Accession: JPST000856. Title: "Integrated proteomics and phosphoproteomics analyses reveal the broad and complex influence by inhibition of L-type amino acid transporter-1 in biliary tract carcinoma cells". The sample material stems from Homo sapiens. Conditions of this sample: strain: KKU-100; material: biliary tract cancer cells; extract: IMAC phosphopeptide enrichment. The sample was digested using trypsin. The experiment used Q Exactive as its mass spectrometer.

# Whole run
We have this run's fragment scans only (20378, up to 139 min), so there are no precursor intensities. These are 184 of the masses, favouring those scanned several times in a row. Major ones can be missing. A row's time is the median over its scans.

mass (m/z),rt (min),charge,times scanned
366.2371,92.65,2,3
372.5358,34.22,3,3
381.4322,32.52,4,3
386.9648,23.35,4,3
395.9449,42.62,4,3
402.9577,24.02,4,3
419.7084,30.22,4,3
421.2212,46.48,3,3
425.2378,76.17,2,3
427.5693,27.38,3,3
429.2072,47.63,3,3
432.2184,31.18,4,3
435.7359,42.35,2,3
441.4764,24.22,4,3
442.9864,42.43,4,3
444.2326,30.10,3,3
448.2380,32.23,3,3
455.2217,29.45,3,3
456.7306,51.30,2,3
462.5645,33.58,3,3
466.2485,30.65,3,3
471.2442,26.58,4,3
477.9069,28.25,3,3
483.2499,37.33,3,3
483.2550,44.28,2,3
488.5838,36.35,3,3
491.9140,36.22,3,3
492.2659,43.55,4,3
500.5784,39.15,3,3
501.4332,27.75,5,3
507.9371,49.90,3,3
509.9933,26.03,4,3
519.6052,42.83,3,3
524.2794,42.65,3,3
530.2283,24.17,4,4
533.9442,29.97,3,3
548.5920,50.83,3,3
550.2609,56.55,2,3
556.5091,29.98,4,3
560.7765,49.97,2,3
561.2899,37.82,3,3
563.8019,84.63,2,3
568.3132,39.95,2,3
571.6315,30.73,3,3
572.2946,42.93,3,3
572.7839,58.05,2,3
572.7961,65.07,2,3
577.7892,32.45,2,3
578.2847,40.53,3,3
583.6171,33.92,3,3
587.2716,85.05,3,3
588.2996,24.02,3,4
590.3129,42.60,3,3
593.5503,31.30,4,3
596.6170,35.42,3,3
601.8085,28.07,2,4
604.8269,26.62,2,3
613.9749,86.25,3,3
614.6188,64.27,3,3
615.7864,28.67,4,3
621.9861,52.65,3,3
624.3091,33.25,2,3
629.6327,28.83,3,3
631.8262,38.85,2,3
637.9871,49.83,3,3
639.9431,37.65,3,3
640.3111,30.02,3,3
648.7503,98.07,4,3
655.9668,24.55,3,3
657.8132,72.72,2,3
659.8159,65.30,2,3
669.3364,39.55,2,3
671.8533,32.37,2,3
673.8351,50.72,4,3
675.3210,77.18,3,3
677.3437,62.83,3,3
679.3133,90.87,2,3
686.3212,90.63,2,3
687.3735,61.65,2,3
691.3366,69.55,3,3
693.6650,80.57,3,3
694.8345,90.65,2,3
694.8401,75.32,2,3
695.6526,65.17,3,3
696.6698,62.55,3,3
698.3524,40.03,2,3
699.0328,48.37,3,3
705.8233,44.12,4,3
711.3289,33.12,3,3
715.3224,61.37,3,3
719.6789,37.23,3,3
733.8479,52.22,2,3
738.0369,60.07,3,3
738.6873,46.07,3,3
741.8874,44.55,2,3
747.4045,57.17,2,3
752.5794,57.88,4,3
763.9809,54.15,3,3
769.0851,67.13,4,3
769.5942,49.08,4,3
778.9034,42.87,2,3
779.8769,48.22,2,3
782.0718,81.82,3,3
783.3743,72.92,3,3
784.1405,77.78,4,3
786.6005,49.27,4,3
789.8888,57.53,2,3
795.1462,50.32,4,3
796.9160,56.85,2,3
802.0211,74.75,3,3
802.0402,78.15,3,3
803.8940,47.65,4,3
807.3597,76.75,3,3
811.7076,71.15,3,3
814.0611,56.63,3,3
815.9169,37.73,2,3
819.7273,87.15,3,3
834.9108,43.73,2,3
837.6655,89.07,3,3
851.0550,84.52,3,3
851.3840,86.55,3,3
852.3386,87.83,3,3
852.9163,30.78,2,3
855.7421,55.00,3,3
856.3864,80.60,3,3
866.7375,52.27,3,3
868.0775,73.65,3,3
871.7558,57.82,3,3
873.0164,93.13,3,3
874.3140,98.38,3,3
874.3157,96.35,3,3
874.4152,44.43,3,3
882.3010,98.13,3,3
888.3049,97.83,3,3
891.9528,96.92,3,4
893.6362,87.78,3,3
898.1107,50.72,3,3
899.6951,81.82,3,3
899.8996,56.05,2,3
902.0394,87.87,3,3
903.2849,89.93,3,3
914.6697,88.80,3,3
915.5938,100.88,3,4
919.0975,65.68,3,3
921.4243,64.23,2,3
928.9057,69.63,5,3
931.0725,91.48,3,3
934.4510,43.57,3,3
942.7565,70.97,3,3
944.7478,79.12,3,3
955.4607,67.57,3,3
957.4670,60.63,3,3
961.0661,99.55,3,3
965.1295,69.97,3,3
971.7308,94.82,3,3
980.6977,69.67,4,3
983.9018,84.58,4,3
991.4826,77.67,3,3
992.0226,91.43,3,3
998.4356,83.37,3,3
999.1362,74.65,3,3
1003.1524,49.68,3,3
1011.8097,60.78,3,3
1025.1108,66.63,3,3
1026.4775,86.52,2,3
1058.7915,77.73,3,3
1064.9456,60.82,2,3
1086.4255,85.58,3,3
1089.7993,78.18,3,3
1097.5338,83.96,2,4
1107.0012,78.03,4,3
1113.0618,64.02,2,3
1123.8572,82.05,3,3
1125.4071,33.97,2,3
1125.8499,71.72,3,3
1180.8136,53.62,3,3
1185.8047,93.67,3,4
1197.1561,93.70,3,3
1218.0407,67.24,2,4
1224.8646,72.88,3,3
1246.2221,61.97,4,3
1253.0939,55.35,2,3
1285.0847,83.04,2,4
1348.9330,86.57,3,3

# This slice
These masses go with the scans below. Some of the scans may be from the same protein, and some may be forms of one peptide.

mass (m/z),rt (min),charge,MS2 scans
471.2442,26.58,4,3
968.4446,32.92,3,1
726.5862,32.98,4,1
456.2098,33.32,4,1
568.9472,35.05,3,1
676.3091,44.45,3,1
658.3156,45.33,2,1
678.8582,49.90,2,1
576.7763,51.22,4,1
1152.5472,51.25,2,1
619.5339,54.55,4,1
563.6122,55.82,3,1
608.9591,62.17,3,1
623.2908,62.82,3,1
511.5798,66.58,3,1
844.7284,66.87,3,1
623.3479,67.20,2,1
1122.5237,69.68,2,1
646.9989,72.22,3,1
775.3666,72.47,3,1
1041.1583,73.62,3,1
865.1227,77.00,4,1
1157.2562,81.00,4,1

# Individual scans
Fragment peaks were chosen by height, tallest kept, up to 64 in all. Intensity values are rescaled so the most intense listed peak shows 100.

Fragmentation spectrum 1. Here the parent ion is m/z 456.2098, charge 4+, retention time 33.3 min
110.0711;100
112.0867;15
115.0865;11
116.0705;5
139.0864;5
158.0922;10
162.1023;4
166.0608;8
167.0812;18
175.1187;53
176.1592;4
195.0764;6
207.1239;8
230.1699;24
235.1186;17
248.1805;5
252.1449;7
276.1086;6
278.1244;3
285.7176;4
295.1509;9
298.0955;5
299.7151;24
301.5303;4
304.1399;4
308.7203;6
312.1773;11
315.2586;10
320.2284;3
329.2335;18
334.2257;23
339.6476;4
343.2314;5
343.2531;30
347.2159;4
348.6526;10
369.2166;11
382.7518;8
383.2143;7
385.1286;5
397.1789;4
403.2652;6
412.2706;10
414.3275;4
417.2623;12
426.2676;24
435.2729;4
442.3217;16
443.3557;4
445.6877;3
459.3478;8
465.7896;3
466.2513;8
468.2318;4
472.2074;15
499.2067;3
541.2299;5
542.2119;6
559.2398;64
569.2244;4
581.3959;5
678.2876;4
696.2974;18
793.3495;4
Possible identities: {"[+229.1629]-LVRS[+79.9663]PS[+79.9663]PHSC[+57.0215]HR": "very strong, 99%"}
Identified fragments: 110.07 imm(H) | 112.09 imm(R-NH3) | 158.09 y1-NH3 | 175.12 y1 | 207.12 internal-PH-CO | 230.17 cleaved tag | 235.12 internal-PH | 295.15 y2-NH3 | 298.10 internal-C[+57.0215]H | 299.72 b3 2+ | 312.18 y2 | 315.26 a1 | 334.23 b4-H3PO4 2+ | 339.65 y5-H2O 2+ | 343.25 b1 | 348.65 y5 2+ | 382.75 b5-H3PO4 2+ | 383.21 b4 2+ | 385.13 internal-HSC[+57.0215] | 397.18 y6 2+ | 414.33 a2 | 442.32 b2 | 466.25 b6-H3PO4 2+ | 472.21 y3 | 541.23 y4-H2O | 542.21 y4-NH3 | 559.24 y4 | 581.40 b3-NH3 | 678.29 y5-H2O | 696.30 y5 | 793.35 y6

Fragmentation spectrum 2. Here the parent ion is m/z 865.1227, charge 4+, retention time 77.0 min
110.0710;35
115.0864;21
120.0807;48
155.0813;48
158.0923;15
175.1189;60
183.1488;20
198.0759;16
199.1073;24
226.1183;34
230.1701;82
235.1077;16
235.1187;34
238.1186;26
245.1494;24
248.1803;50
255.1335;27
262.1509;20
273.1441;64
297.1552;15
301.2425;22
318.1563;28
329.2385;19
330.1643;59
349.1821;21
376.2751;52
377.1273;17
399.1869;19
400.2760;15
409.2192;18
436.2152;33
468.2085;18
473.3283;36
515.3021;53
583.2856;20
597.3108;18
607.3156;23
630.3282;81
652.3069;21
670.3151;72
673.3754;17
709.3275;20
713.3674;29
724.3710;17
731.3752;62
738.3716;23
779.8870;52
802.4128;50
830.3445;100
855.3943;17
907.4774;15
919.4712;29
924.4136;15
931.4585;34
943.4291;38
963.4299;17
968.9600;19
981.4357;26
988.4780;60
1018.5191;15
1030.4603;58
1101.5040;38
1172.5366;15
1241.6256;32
Possible identities: {"[+229.1629]-VADDTAEGLS[+79.9663]APHT[+79.9663]PVT[+79.9663]PGAASLC[+57.0215]SFSSSR": "strong, 95%"}
Identified fragments: 110.07 imm(H) | 120.08 imm(F) | 155.08 internal-PG | 158.09 y1-NH3 | 175.12 y1 | 226.12 internal-PGA | 230.17 cleaved tag | 235.11 internal-SF | 235.12 internal-PH | 262.15 y2 | 297.16 internal-PGAA | 301.24 a1 | 329.24 b1 | 349.18 y3 | 400.28 b2 | 436.22 y4 | 515.30 b3 | 583.29 y5 | 630.33 b4 | 652.31 y6-H2O | 670.32 y6 | 713.37 b5-H2O | 731.38 b5 | 738.37 b13-H3PO4 2+ | 802.41 b6 | 830.34 y7 | 931.46 b7 | 943.43 y8 | 988.48 b8 | 1030.46 y9 | 1101.50 y10 | 1172.54 y11 | 1241.63 b11-H3PO4

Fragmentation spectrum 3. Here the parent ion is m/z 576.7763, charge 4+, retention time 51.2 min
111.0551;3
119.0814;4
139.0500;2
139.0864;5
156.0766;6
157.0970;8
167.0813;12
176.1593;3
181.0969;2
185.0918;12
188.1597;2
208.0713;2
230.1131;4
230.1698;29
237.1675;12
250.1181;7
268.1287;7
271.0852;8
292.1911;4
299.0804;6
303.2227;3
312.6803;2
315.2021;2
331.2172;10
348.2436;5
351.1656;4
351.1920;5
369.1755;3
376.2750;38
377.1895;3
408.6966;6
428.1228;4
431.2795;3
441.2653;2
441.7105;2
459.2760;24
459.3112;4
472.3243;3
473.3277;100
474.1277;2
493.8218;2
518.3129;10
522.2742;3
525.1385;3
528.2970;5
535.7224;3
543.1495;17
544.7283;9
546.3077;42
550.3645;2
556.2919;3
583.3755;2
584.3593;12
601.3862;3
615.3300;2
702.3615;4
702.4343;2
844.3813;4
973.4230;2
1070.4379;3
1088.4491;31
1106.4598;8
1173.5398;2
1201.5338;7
Possible identities: {"[+229.1629]-TQSSS[+79.9663]C[+57.0215]EDLPSTTQPK[+229.1629]": "weak, 45%", "[+229.1629]-TQSS[+79.9663]SC[+57.0215]EDLPSTTQPK[+229.1629]": "very weak, 35%", "[+229.1629]-TQS[+79.9663]SSC[+57.0215]EDLPSTTQPK[+229.1629]": "very weak, 10%"}
These differ only in where the modification sits.
Identified fragments for the leading candidate: 157.10 internal-PS-CO | 167.08 internal-PS-H2O | 185.09 internal-PS | 230.11 internal-TQ | 230.17 cleaved tag | 237.17 y2 2+ | 303.22 a1 | 331.22 b1 | 376.28 y1 | 431.28 a2 | 441.27 b2-H2O | 459.28 b2 | 473.33 y2 | 518.31 a3 | 528.30 b3-H2O | 546.31 b3 | 583.38 y3-H2O | 584.36 y3-NH3 | 601.39 y3 | 615.33 b4-H2O | 702.36 b5-H3PO4 | 702.43 y4 | 1106.46 b8-H3PO4

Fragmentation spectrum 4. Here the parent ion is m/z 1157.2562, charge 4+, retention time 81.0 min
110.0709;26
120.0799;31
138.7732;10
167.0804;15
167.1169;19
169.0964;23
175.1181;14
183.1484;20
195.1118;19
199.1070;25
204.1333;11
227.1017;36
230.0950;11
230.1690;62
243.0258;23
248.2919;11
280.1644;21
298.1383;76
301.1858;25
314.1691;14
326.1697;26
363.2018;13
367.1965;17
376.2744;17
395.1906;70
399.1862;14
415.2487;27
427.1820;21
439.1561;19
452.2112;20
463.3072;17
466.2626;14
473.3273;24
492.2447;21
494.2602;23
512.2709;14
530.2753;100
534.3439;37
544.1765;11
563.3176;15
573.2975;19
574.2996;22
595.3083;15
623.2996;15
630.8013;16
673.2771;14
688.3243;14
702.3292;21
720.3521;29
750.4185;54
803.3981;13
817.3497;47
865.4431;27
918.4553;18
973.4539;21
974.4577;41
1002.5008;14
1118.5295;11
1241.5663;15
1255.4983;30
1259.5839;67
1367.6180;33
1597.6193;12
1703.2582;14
Possible identities: {"[+229.1629]-GQN[+0.9840]GDDSS[+79.9663]AGGDFPPPAEVEPT[+79.9663]PEAELLAQPC[+57.0215]HDSEASK[+229.1629]": "strong, 90%"}
Identified fragments: 110.07 imm(H) | 120.08 imm(F) | 230.17 cleaved tag | 298.14 internal-PAE | 314.17 internal-AEL | 326.17 internal-VEP | 363.20 internal-PPPA | 367.20 y5-NH3 2+ | 376.27 y1 | 395.19 internal-PPAE | 415.25 b2 | 427.18 internal-PEAE | 463.31 y2 | 492.24 internal-PPPAE | 494.26 internal-PPAEV | 530.28 b3 | 534.34 y3 | 623.30 internal-PPAEVE | 702.33 b5 | 750.42 y5 | 817.35 b6 | 865.44 y6 | 1002.50 y7 | 1259.58 y9

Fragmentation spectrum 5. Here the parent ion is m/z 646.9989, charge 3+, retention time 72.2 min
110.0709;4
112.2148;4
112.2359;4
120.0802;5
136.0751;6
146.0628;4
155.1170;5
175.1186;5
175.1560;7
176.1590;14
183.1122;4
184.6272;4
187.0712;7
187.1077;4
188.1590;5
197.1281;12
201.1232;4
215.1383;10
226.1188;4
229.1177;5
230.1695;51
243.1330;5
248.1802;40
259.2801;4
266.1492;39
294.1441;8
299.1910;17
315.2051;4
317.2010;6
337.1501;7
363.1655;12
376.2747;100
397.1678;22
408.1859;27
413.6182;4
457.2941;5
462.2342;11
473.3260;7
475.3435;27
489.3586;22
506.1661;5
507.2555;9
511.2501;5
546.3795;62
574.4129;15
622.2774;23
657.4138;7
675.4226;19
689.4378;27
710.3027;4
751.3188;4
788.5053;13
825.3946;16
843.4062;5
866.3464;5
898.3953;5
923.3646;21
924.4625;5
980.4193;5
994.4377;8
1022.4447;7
Possible identities: {"[+229.1629]-S[+79.9663]PQEDGVELEGLK[+229.1629]": "very strong, 99%"}
Identified fragments: 187.07 internal-EG | 201.12 internal-VE-CO | 215.14 internal-EL-CO | 226.12 internal-PQ | 229.12 internal-VE | 230.17 cleaved tag | 243.13 internal-EL | 376.27 y1 | 397.17 b1 | 489.36 y2 | 546.38 y3 | 622.28 b3 | 657.41 y4-H2O | 675.42 y4 | 751.32 b4 | 788.51 y5 | 825.39 b6-H3PO4 | 866.35 b5 | 923.36 b6 | 924.46 b7-H3PO4 | 994.44 a7 | 1022.44 b7

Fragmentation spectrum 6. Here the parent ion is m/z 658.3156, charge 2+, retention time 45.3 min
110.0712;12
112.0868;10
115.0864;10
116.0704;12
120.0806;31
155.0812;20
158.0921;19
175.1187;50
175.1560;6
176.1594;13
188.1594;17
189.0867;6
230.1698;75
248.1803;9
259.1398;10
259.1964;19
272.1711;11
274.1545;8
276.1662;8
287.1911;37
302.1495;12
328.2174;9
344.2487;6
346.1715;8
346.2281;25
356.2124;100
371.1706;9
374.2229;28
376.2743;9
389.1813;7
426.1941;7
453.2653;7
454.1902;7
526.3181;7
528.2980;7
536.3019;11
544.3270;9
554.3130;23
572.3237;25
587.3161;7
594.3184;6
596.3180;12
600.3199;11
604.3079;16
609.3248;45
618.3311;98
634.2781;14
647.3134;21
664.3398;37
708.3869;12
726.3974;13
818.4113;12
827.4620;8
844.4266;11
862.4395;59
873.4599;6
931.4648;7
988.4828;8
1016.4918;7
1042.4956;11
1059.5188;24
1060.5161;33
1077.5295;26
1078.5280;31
Possible identities: {"[+229.1629]-GS[+79.9663]PTPGFSTR": "very strong, 99%"}
Identified fragments: 112.09 imm(R-NH3) | 120.08 imm(F) | 155.08 internal-PG | 158.09 y1-NH3 | 175.12 y1 | 189.09 internal-ST | 230.17 cleaved tag | 259.14 y2-NH3 | 259.20 a1 | 276.17 y2 | 287.19 b1 | 302.15 internal-PGF | 346.17 y3-NH3 | 356.21 b2-H3PO4 | 389.18 internal-PGFS | 426.19 a2 | 453.27 b3-H3PO4 | 454.19 b2 | 554.31 b4-H3PO4 | 609.32 parent-H3PO4 2+ | 634.28 b4-H2O | 647.31 y6-NH3 | 664.34 y6 | 708.39 b6-H3PO4 | 844.43 y8-H2O | 862.44 y8 | 931.46 y9-H3PO4

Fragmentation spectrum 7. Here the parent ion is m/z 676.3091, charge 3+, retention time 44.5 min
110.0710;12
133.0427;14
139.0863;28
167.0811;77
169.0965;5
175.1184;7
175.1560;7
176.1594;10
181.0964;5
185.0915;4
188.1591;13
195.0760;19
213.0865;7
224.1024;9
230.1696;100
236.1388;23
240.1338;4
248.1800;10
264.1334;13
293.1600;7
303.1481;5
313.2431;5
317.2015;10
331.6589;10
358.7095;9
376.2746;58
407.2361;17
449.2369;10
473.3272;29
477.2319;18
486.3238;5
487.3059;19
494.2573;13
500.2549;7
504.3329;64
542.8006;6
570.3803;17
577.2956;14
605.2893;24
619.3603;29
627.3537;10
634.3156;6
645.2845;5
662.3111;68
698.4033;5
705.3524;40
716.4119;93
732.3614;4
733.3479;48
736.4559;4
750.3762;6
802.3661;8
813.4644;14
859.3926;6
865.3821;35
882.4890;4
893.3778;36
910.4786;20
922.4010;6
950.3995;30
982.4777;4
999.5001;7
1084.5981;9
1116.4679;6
Possible identities: {"[+229.1629]-SC[+57.0215]QGAC[+57.0215]GPS[+79.9663]PPDQK[+229.1629]": "very strong, 99%"}
Identified fragments: 133.04 imm(C(cam)) | 185.09 internal-PD-CO | 213.09 internal-PD | 230.17 cleaved tag | 317.20 b1 | 358.71 y4 2+ | 376.27 y1 | 407.24 y5 2+ | 449.24 a2 | 477.23 b2 | 486.32 y2-H2O | 487.31 y2-NH3 | 504.33 y2 | 577.30 a3 | 605.29 b3 | 619.36 y3 | 634.32 y10-H3PO4 2+ | 645.28 b4-NH3 | 662.31 b4 | 698.40 y4-H2O | 705.35 a5 | 716.41 y4 | 733.35 b5 | 813.46 y5 | 865.38 a6 | 882.49 y6-H3PO4 | 893.38 b6 | 922.40 a7 | 950.40 b7 | 1116.47 b9-H3PO4

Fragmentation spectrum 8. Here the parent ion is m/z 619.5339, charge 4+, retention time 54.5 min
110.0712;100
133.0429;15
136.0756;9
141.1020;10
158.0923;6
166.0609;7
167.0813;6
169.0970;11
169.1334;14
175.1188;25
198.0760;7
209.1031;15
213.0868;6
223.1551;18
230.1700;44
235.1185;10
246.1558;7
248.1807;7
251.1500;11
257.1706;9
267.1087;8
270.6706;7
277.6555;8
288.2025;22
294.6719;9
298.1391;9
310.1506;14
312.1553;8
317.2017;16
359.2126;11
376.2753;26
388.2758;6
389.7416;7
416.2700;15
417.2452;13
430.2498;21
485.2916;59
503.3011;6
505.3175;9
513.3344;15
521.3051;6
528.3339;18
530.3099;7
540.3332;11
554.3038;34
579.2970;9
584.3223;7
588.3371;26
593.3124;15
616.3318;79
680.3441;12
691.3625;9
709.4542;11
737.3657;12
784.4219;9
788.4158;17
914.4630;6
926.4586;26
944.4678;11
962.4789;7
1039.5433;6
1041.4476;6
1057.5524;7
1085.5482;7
Possible identities: {"[+229.1629]-SVS[+79.9663]MPAETAHISS[+79.9663]PHHELR": "weak, 50%", "[+229.1629]-SVSMPAET[+79.9663]AHISS[+79.9663]PHHELR": "very weak, 25%", "[+229.1629]-SVS[+79.9663]MPAETAHIS[+79.9663]SPHHELR": "very weak, 10%", "[+229.1629]-SVSMPAET[+79.9663]AHIS[+79.9663]SPHHELR": "very weak, 5%"}
These differ only in where the modification sits.
Identified fragments for the leading candidate: 110.07 imm(H) | 141.10 internal-PA-CO | 158.09 y1-NH3 | 169.10 internal-PA | 175.12 y1 | 209.10 internal-AH | 223.16 internal-HI-CO | 230.17 cleaved tag | 235.12 internal-PH | 251.15 internal-HI | 267.11 internal-HE | 277.66 y4 2+ | 288.20 y2 | 298.14 internal-PAE | 310.15 internal-TAH | 317.20 b1 | 388.28 a2 | 416.27 b2 | 417.25 y3 | 485.29 b3-H3PO4 | 554.30 y4 | 616.33 b4-H3PO4 | 691.36 y5 | 784.42 b6-H3PO4 | 788.42 y6 | 944.47 y8-H3PO4 | 1057.55 y9-H3PO4 | 1085.55 b9-H3PO4

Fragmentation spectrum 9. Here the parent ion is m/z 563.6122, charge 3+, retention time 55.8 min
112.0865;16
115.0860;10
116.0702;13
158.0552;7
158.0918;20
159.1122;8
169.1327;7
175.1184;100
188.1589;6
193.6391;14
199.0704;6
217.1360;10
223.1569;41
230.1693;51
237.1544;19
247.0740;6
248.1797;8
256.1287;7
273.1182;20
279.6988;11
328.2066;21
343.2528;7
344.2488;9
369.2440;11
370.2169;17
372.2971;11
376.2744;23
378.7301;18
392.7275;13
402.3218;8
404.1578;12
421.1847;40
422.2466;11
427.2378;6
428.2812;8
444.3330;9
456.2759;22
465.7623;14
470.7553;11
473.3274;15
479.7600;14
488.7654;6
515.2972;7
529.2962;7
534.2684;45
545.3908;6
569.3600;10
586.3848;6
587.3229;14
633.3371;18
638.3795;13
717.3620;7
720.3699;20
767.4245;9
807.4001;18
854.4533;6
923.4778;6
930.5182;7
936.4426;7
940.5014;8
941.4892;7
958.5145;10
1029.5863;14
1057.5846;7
Possible identities: {"[+229.1629]-RSLS[+79.9663]ESSVIMDR": "very strong, 99%"}
Identified fragments: 112.09 imm(R-NH3) | 158.09 y1-NH3 | 175.12 y1 | 193.64 b1 2+ | 230.17 cleaved tag | 237.15 b2 2+ | 247.07 internal-MD | 273.12 y2-NH3 | 328.21 b4-H3PO4 2+ | 392.73 b5-H3PO4 2+ | 404.16 y3-NH3 | 421.18 y3 | 456.28 b2-NH3 | 479.76 b7-H3PO4 2+ | 529.30 b8-H3PO4 2+ | 534.27 y4 | 569.36 b3-NH3 | 586.38 b3 | 633.34 y5 | 720.37 y6 | 807.40 y7 | 936.44 y8 | 958.51 b7-H3PO4 | 1057.58 b8-H3PO4

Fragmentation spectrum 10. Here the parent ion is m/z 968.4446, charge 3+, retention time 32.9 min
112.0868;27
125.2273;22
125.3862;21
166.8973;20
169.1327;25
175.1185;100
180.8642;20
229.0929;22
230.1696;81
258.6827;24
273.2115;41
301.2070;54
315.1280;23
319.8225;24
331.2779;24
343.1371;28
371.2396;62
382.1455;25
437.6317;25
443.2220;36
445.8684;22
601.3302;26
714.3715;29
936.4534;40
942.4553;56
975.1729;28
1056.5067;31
Possible identities: {"[+229.1629]-AAGGGGGGGGGGGGGGGGGGVGGGGAGGGAGGGRS[+79.9663]PVR": "weak, 60%"}
Identified fragments: 112.09 imm(R-NH3) | 175.12 y1 | 229.09 internal-GGGG | 230.17 cleaved tag | 273.21 a1 | 301.21 b1 | 371.24 y3 | 714.37 b8 | 942.46 b12 | 1056.51 b14

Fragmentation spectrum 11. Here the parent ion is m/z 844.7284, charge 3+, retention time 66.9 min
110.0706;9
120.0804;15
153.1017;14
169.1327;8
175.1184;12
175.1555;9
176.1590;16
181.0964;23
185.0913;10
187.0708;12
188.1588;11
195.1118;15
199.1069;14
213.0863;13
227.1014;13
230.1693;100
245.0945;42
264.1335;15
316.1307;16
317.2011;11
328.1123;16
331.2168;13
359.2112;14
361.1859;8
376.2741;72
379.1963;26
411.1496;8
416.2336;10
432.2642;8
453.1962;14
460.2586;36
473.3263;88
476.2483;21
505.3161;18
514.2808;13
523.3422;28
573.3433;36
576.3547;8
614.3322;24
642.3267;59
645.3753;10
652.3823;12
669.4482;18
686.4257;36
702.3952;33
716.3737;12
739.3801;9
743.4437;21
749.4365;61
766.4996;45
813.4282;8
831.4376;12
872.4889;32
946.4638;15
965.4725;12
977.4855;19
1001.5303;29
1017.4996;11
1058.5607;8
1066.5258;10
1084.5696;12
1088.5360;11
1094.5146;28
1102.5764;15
Possible identities: {"[+229.1629]-TELLGEETPM[+15.9949]AADEGS[+79.9663]AEK[+229.1629]": "strong, 90%"}
Identified fragments: 230.17 cleaved tag | 316.13 internal-PM[+15.9949]A | 331.22 b1 | 376.27 y1 | 432.26 a2 | 460.26 b2 | 505.32 y2 | 573.34 b3 | 576.35 y3 | 645.38 y4-H3PO4 | 686.43 b4 | 702.40 y5-H3PO4 | 743.44 b5 | 831.44 y6-H3PO4 | 872.49 b6 | 946.46 y7-H3PO4 | 1001.53 b7 | 1017.50 y8-H3PO4 | 1084.57 b8-H2O | 1088.54 y9-H3PO4 | 1102.58 b8

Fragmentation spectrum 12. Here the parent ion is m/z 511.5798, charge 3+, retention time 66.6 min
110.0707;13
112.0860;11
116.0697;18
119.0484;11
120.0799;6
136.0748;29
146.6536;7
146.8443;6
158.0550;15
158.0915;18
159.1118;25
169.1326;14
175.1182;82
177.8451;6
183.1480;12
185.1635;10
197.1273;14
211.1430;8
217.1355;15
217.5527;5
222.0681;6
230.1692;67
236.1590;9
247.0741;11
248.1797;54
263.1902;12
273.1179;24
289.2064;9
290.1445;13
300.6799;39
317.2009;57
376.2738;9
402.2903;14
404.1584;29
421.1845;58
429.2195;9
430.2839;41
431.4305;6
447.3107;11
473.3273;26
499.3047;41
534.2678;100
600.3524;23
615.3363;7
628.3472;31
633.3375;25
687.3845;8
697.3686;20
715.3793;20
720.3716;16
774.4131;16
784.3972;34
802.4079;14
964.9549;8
Against scan 9, the neutral mass is about 156.10 Da lighter. Shared peaks include that scan's y1, y3, y4, y5 and y6. Shifted by that mass: scan 9's b3 to 430.28 (b2 here).
Possible identities: {"[+229.1629]-SLS[+79.9663]ESSVIMDR": "moderate, 70%", "[+229.1629]-SLSES[+79.9663]SVIMDR": "very weak, 30%"}
These differ only in where the modification sits.
Identified fragments for the leading candidate: 112.09 imm(R-NH3) | 158.09 y1-NH3 | 175.12 y1 | 230.17 cleaved tag | 247.07 internal-MD | 273.12 y2-NH3 | 289.21 a1 | 290.14 y2 | 317.20 b1 | 402.29 a2 | 404.16 y3-NH3 | 421.18 y3 | 430.28 b2 | 499.30 b3-H3PO4 | 534.27 y4 | 628.35 b4-H3PO4 | 633.34 y5 | 715.38 b5-H3PO4 | 720.37 y6 | 802.41 b6-H3PO4

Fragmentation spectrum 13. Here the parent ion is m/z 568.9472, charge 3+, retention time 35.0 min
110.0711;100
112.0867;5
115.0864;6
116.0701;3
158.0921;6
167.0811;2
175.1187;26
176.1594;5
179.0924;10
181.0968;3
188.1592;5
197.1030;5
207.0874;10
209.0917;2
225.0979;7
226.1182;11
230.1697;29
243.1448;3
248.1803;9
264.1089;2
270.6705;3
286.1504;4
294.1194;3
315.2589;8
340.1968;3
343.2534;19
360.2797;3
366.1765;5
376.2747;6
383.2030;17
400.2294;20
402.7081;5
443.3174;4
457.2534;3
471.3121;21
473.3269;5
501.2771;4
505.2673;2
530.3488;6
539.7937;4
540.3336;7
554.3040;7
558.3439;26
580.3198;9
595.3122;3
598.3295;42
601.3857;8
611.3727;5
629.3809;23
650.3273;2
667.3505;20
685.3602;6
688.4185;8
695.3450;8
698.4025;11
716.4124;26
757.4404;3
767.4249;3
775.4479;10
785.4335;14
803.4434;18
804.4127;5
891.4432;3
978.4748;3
Possible identities: {"[+229.1629]-LQSASSHS[+79.9663]PTPQR": "very strong, 99%"}
Identified fragments: 110.07 imm(H) | 112.09 imm(R-NH3) | 158.09 y1-NH3 | 175.12 y1 | 197.10 internal-SH-CO | 207.09 internal-SH-H2O | 225.10 internal-SH | 226.12 internal-PQ | 230.17 cleaved tag | 286.15 y2-NH3 | 315.26 a1 | 343.25 b1 | 383.20 y3-NH3 | 400.23 y3 | 402.71 y7-H3PO4 2+ | 443.32 a2 | 471.31 b2 | 501.28 y4 | 505.27 b8-H3PO4 2+ | 530.35 a3 | 540.33 b3-H2O | 558.34 b3 | 580.32 y5-H2O | 598.33 y5 | 601.39 a4 | 611.37 b4-H2O | 629.38 b4 | 667.35 y6-H3PO4 | 688.42 a5 | 698.40 b5-H2O | 716.41 b5 | 775.45 a6 | 785.43 b6-H2O | 803.44 b6 | 804.41 y7-H3PO4 | 891.44 y8-H3PO4 | 978.47 y9-H3PO4

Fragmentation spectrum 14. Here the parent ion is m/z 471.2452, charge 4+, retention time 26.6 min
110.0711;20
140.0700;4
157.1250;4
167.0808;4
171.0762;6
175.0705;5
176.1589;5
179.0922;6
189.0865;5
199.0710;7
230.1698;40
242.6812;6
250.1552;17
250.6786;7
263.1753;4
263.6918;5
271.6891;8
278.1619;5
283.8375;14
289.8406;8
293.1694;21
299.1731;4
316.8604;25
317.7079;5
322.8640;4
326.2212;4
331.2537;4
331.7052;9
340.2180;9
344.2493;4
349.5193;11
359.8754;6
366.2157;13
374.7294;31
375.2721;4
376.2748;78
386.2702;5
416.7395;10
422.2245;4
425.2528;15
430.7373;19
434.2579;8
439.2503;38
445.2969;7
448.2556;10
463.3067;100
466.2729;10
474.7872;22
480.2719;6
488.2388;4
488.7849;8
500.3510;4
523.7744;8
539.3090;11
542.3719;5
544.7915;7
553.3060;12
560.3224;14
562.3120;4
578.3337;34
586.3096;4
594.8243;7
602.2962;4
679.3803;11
Possible identities: {"[+229.1629]-RRHS[+79.9663]EVETDSK[+229.1629]": "very strong, 99%"}
Identified fragments: 110.07 imm(H) | 230.17 cleaved tag | 263.18 b2-NH3 2+ | 271.69 b2 2+ | 331.71 b3-NH3 2+ | 340.22 b3 2+ | 374.73 b4-H3PO4 2+ | 376.27 y1 | 386.27 b1 | 439.25 b5-H3PO4 2+ | 445.30 y2-H2O | 463.31 y2 | 488.24 b5 2+ | 488.78 b6-H3PO4 2+ | 542.37 b2 | 553.31 b7-H3PO4 2+ | 560.32 y3-H2O | 578.33 y3 | 602.30 b7 2+ | 679.38 y4

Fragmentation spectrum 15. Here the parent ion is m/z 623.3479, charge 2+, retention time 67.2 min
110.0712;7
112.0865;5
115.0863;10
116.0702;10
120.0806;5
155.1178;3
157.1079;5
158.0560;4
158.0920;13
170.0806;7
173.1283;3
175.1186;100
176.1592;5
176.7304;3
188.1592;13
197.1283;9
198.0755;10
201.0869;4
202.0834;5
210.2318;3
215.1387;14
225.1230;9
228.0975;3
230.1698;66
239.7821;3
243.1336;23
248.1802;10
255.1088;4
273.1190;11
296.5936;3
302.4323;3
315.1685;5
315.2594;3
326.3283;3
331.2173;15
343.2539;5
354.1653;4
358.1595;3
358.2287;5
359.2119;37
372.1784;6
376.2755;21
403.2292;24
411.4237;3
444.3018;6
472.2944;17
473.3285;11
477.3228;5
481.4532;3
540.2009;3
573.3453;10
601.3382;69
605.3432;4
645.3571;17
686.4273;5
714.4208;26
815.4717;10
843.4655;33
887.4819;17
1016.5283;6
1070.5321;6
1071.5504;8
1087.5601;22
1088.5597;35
Possible identities: {"[+229.1629]-ELELELDR": "very strong, 99%"}
Identified fragments: 112.09 imm(R-NH3) | 157.11 y1-H2O | 158.09 y1-NH3 | 175.12 y1 | 215.14 internal-LE-CO | 225.12 internal-LE-H2O | 230.17 cleaved tag | 243.13 internal-LE | 273.12 y2-NH3 | 331.22 a1 | 354.17 internal-ELE-H2O | 358.16 internal-ELD | 359.21 b1 | 372.18 internal-ELE | 403.23 y3 | 444.30 a2 | 472.29 b2 | 573.35 a3 | 601.34 b3 | 645.36 y5 | 686.43 a4 | 714.42 b4 | 815.47 a5 | 843.47 b5 | 887.48 y7

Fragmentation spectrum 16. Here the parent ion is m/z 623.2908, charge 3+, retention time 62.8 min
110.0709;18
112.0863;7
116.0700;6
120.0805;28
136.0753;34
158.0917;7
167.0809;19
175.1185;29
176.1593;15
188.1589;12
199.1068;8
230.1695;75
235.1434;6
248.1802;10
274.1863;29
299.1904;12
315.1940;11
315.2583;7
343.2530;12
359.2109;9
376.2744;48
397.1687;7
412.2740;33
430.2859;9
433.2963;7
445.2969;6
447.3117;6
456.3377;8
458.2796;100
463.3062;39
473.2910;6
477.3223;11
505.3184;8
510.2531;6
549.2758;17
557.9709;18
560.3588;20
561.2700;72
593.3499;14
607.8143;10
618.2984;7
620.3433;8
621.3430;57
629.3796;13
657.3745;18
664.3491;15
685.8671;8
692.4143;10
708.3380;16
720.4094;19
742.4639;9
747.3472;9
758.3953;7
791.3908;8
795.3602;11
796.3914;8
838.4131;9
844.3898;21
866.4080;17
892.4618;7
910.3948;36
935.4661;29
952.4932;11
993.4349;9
Possible identities: {"[+229.1629]-LDYVPSS[+79.9663]AS[+79.9663]REVR": "very weak, 35%", "[+229.1629]-LDYVPS[+79.9663]SAS[+79.9663]REVR": "very weak, 35%", "[+229.1629]-LDYVPS[+79.9663]S[+79.9663]ASREVR": "very weak, 30%"}
These differ only in where the modification sits.
Identified fragments for the leading candidate: 112.09 imm(R-NH3) | 136.08 imm(Y) | 158.09 y1-NH3 | 175.12 y1 | 230.17 cleaved tag | 274.19 y2 | 315.26 a1 | 343.25 b1 | 430.29 a2 | 458.28 b2 | 593.35 a3 | 621.34 b3 | 692.41 a4 | 720.41 b4

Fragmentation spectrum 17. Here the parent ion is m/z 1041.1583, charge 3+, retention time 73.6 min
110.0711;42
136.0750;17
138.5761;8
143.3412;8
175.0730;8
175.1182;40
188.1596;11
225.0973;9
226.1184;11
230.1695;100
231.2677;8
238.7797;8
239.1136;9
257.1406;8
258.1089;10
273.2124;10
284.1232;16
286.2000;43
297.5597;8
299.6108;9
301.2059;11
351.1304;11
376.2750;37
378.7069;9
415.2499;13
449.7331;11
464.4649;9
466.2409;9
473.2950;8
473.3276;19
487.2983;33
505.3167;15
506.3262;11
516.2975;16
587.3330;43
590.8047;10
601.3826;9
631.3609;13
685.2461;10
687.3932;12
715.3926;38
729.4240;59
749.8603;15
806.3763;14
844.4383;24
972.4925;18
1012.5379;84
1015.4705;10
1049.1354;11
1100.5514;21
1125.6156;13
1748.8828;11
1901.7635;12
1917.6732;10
Possible identities: {"[+229.1629]-ANTAQEQQYGS[+79.9663]HEENLPADLEALQR": "weak, 55%", "[+229.1629]-ANTAQEQQY[+79.9663]GSHEENLPADLEALQR": "very weak, 35%"}
These differ only in where the modification sits.
Identified fragments for the leading candidate: 110.07 imm(H) | 136.08 imm(Y) | 175.12 y1 | 230.17 cleaved tag | 258.11 internal-QE | 273.21 a1 | 284.12 internal-PAD | 301.21 b1 | 415.25 b2 | 449.73 y8-NH3 2+ | 487.30 y4 | 516.30 b3 | 587.33 b4 | 687.39 a5 | 715.39 b5 | 729.42 y6 | 844.44 b6 | 972.49 b7 | 1012.54 y9 | 1100.55 b8 | 1125.62 y10

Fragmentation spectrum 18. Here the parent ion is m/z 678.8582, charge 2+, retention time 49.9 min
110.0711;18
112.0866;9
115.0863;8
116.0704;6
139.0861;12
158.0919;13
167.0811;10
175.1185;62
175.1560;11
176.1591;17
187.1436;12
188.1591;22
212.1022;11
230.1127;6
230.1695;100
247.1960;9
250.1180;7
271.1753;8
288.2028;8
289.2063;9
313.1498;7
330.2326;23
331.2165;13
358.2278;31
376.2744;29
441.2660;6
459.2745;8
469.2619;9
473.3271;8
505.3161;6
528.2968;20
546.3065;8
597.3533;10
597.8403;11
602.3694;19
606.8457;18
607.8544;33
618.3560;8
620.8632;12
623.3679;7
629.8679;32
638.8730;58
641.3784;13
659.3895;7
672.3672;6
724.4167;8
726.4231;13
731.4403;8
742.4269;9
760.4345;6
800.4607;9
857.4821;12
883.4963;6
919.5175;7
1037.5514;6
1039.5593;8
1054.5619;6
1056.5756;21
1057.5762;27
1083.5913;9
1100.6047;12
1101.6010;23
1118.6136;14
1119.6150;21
Possible identities: {"[+229.1629]-QTS[+79.9663]ITQTIR": "moderate, 75%", "[+229.1629]-QTSITQT[+79.9663]IR": "very weak, 20%"}
These differ only in where the modification sits.
Identified fragments for the leading candidate: 112.09 imm(R-NH3) | 158.09 y1-NH3 | 175.12 y1 | 230.17 cleaved tag | 271.18 y2-NH3 | 288.20 y2 | 330.23 a1 | 358.23 b1 | 441.27 b2-H2O | 459.27 b2 | 528.30 b3-H3PO4 | 618.36 y5 | 629.87 parent-H3PO4 2+ | 641.38 b4-H3PO4 | 731.44 y6 | 742.43 b5-H3PO4 | 800.46 y7-H3PO4

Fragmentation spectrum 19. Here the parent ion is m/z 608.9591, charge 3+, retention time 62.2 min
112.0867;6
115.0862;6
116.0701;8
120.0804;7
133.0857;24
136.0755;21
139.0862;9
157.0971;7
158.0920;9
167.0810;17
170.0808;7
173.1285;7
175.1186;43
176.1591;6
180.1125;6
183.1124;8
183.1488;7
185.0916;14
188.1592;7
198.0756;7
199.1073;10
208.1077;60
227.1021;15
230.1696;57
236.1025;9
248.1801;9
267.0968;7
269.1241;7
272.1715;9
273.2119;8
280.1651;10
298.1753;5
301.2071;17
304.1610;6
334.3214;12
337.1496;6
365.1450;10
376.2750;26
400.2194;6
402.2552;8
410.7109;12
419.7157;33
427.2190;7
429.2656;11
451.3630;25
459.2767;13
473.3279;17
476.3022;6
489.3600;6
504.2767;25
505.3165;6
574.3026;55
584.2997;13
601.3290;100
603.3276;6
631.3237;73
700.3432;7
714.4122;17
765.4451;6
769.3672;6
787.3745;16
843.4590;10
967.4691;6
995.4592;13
Possible identities: {"[+229.1629]-ATGDGSS[+79.9663]PELPSLER": "strong, 85%", "[+229.1629]-ATGDGS[+79.9663]SPELPSLER": "very weak, 15%"}
These differ only in where the modification sits.
Identified fragments for the leading candidate: 112.09 imm(R-NH3) | 157.10 internal-PS-CO | 158.09 y1-NH3 | 167.08 internal-PS-H2O | 175.12 y1 | 185.09 internal-PS | 199.11 internal-PE-CO | 227.10 internal-PE | 230.17 cleaved tag | 273.21 a1 | 280.17 internal-LPS-H2O | 298.18 internal-LPS | 301.21 b1 | 304.16 y2 | 400.22 y3-NH3 | 402.26 b2 | 427.22 internal-ELPS | 459.28 b3 | 504.28 y4 | 574.30 b4 | 584.30 y5-NH3 | 601.33 y5 | 603.33 a5 | 631.32 b5 | 700.34 b6-H2O | 714.41 y6 | 787.37 b7-H3PO4 | 843.46 y7

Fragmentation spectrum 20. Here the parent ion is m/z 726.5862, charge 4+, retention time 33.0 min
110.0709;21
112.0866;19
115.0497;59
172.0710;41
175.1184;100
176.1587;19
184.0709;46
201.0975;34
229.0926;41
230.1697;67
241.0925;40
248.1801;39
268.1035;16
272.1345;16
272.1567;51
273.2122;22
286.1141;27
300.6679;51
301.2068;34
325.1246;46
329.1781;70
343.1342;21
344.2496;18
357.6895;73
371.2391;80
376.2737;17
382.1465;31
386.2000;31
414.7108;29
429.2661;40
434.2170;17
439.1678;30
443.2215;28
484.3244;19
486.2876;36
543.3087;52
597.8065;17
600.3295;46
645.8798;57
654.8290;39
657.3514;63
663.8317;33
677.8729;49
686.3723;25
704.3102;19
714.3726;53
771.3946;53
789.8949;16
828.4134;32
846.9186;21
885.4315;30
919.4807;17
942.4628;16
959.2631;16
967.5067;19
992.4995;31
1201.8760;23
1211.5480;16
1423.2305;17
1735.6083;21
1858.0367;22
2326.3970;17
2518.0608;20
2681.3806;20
Possible identities: {"[+229.1629]-AAGGGGGGGGGGGGGGGGGGVGGGGAGGGAGGGRS[+79.9663]PVR": "strong, 90%"}
Identified fragments: 112.09 imm(R-NH3) | 172.07 internal-GGG | 175.12 y1 | 229.09 internal-GGGG | 230.17 cleaved tag | 273.21 a1 | 301.21 b1 | 344.25 a2 | 371.24 y3 | 429.27 b3 | 486.29 b4 | 543.31 b5 | 597.81 y15-H3PO4 2+ | 600.33 b6 | 654.83 y17-H3PO4 2+ | 657.35 b7 | 714.37 b8 | 771.39 b9 | 789.89 y21-H3PO4 2+ | 828.41 b10 | 846.92 y23-H3PO4 2+ | 885.43 b11 | 942.46 b12

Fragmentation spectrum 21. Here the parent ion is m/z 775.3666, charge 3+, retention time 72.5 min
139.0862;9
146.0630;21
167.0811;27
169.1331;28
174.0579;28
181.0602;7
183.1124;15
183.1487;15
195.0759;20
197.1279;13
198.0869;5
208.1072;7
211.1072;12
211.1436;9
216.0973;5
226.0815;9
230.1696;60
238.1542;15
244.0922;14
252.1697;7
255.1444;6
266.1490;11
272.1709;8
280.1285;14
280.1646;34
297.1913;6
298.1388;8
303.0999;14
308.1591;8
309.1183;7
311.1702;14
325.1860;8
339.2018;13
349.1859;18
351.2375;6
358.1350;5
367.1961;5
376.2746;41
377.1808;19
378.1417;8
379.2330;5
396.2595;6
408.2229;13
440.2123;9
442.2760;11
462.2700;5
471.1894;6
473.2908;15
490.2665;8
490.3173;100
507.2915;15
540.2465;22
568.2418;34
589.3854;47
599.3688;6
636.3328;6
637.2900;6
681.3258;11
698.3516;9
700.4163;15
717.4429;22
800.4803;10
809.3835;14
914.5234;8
Possible identities: {"[+42.0106]-MEVS[+79.9663]PLQPVNENM[+15.9949]QVNK[+229.1629]": "very strong, 99%"}
Identified fragments: 146.06 a1 | 174.06 b1 | 230.17 cleaved tag | 303.10 b2 | 311.17 internal-PVN | 325.19 internal-QPV | 339.20 internal-PLQ | 358.14 internal-NEN | 376.27 y1 | 378.14 internal-S[+79.9663]PL | 440.21 internal-PVNE | 471.19 b4-H3PO4 | 473.29 y2-NH3 | 490.32 y2 | 568.24 b5-H3PO4 | 589.39 y3 | 681.33 b6-H3PO4 | 700.42 y4-NH3 | 717.44 y4 | 800.48 y5-CH4SO | 809.38 b7-H3PO4 | 914.52 y6-CH4SO

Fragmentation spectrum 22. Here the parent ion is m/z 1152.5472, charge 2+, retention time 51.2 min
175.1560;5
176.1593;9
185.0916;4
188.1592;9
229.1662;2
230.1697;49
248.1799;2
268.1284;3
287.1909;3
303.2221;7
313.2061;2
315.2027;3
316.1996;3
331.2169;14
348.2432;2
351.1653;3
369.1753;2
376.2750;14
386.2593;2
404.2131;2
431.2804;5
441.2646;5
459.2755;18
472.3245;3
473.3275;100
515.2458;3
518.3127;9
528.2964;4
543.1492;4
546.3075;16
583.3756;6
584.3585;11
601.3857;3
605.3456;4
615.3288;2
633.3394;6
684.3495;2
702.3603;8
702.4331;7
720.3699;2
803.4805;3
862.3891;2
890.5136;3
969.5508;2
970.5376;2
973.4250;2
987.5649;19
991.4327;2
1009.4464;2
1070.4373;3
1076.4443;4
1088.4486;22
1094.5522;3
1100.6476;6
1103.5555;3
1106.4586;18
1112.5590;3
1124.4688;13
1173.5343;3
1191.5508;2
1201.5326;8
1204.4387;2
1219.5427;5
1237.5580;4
Possible identities: {"[+229.1629]-TQSSS[+79.9663]C[+57.0215]EDLPSTTQPK[+229.1629]": "strong, 95%"}
Identified fragments: 185.09 internal-PS | 230.17 cleaved tag | 303.22 a1 | 331.22 b1 | 376.28 y1 | 431.28 a2 | 441.26 b2-H2O | 459.28 b2 | 473.33 y2 | 515.25 internal-PSTTQ | 518.31 a3 | 528.30 b3-H2O | 546.31 b3 | 583.38 y3-H2O | 584.36 y3-NH3 | 601.39 y3 | 605.35 a4 | 615.33 b4-H2O | 633.34 b4 | 702.36 b5-H3PO4 | 702.43 y4 | 803.48 y5 | 862.39 b6-H3PO4 | 890.51 y6 | 969.55 y7-H2O | 970.54 y7-NH3 | 987.56 y7 | 991.43 b7-H3PO4 | 1100.65 y8 | 1103.56 parent-H3PO4 2+ | 1106.46 b8-H3PO4 | 1204.44 b8 | 1219.54 b9-H3PO4

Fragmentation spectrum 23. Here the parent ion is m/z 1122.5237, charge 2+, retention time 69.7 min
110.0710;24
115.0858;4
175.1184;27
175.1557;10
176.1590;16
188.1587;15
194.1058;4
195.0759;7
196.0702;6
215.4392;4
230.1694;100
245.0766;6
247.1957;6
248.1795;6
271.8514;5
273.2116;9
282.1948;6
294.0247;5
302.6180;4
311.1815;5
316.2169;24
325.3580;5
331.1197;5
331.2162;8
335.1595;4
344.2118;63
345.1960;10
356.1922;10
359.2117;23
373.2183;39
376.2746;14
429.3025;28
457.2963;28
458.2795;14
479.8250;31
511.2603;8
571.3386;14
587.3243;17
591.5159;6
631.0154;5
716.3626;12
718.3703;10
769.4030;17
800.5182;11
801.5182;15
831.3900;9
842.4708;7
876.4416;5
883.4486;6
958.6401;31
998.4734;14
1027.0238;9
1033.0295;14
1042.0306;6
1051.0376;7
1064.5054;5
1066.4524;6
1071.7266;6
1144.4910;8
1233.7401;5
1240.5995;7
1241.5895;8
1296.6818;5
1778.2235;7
Possible identities: {"[+229.1629]-NINM[+15.9949]DNDLEVLTSS[+79.9663]PTR": "moderate, 75%", "[+229.1629]-NINM[+15.9949]DNDLEVLT[+79.9663]SSPTR": "very weak, 5%", "[+229.1629]-NINM[+15.9949]DNDLEVLTS[+79.9663]SPTR": "very weak, 5%"}
These differ only in where the modification sits.
Identified fragments for the leading candidate: 175.12 y1 | 230.17 cleaved tag | 316.22 a1 | 344.21 b1 | 356.19 y3-NH3 | 373.22 y3 | 429.30 a2 | 457.30 b2 | 571.34 b3 | 718.37 b4 | 769.40 b5-CH4SO | 842.47 y8-H3PO4 | 883.45 b6-CH4SO | 998.47 b7-CH4SO | 1240.60 b9-CH4SO

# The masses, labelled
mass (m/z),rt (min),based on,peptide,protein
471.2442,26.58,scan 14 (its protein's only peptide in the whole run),[+229.1629]-RRHS[+79.9663]EVETDSK[+229.1629],LYAR (rests on one peptide)
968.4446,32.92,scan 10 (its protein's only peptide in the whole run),[+229.1629]-AAGGGGGGGGGGGGGGGGGGVGGGGAGGGAGGGRS[+79.9663]PVR (uncertain),"SHOX2, if the peptide is right (rests on one peptide)"
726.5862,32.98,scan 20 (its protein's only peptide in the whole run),[+229.1629]-AAGGGGGGGGGGGGGGGGGGVGGGGAGGGAGGGRS[+79.9663]PVR,SHOX2 (rests on one peptide)
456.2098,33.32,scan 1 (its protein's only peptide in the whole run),[+229.1629]-LVRS[+79.9663]PS[+79.9663]PHSC[+57.0215]HR,TNFAIP3 (rests on one peptide)
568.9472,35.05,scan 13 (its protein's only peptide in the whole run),[+229.1629]-LQSASSHS[+79.9663]PTPQR,DNM2 (rests on one peptide)
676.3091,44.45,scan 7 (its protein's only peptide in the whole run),[+229.1629]-SC[+57.0215]QGAC[+57.0215]GPS[+79.9663]PPDQK[+229.1629],RCC1 (rests on one peptide)
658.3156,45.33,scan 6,[+229.1629]-GS[+79.9663]PTPGFSTR,FAM83H
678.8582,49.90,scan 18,[+229.1629]-QTS[+79.9663]ITQTIR (site uncertain),RHBDF1
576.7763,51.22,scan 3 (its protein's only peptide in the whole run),[+229.1629]-TQSSS[+79.9663]C[+57.0215]EDLPSTTQPK[+229.1629] (site uncertain),CASK (rests on one peptide)
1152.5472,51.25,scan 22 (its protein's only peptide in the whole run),[+229.1629]-TQSSS[+79.9663]C[+57.0215]EDLPSTTQPK[+229.1629],CASK (rests on one peptide)
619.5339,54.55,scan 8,[+229.1629]-SVS[+79.9663]MPAETAHISS[+79.9663]PHHELR (site uncertain),RHBDF1
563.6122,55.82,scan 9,[+229.1629]-RSLS[+79.9663]ESSVIMDR,ZNF106
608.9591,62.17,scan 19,[+229.1629]-ATGDGSS[+79.9663]PELPSLER (site uncertain),ZNF106
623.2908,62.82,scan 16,[+229.1629]-LDYVPSS[+79.9663]AS[+79.9663]REVR (site uncertain),FAM83H
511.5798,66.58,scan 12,[+229.1629]-SLS[+79.9663]ESSVIMDR (site uncertain),ZNF106
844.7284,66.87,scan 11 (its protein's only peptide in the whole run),[+229.1629]-TELLGEETPM[+15.9949]AADEGS[+79.9663]AEK[+229.1629],EHMT1 (rests on one peptide)
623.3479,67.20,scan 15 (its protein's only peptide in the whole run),[+229.1629]-ELELELDR,HEXIM1 (rests on one peptide)
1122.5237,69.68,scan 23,[+229.1629]-NINM[+15.9949]DNDLEVLTSS[+79.9663]PTR (site uncertain),USP16
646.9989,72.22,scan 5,[+229.1629]-S[+79.9663]PQEDGVELEGLK[+229.1629],TOP2A
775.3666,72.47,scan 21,[+42.0106]-MEVS[+79.9663]PLQPVNENM[+15.9949]QVNK[+229.1629],TOP2A
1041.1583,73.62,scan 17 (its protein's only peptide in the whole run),[+229.1629]-ANTAQEQQYGS[+79.9663]HEENLPADLEALQR (site uncertain),GJC1 (rests on one peptide)
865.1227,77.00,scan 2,[+229.1629]-VADDTAEGLS[+79.9663]APHT[+79.9663]PVT[+79.9663]PGAASLC[+57.0215]SFSSSR,RHBDF1
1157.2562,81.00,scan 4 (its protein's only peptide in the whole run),[+229.1629]-GQN[+0.9840]GDDSS[+79.9663]AGGDFPPPAEVEPT[+79.9663]PEAELLAQPC[+57.0215]HDSEASK[+229.1629],HEXIM1 (rests on one peptide)

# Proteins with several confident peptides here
- Scans 2, 8 and 18: 3 peptides of Inactive rhomboid protein 1 (RHBDF1, Q96CC6). These scans cover residues 49-67, 74-82 and 167-196 of its 855 residues.
- Scans 4 and 15: 2 peptides of Protein HEXIM1 (HEXIM1, O94992). These scans cover residues 91-129 and 324-331 of its 359 residues.
- Scans 5 and 21: 2 peptides of DNA topoisomerase 2-alpha (TOP2A, P11388). These scans cover residues 1-17 and 1247-1259 of its 1531 residues.
- Scans 6 and 16: 2 peptides of Protein FAM83H (FAM83H, Q6ZRV2). These scans cover residues 508-520 and 880-889 of its 1179 residues.
- Scans 9, 12 and 19: 3 peptides of Zinc finger protein 106 (ZNF106, Q9H2Y7). These scans cover residues 858-869 and 1020-1034 of its 1883 residues.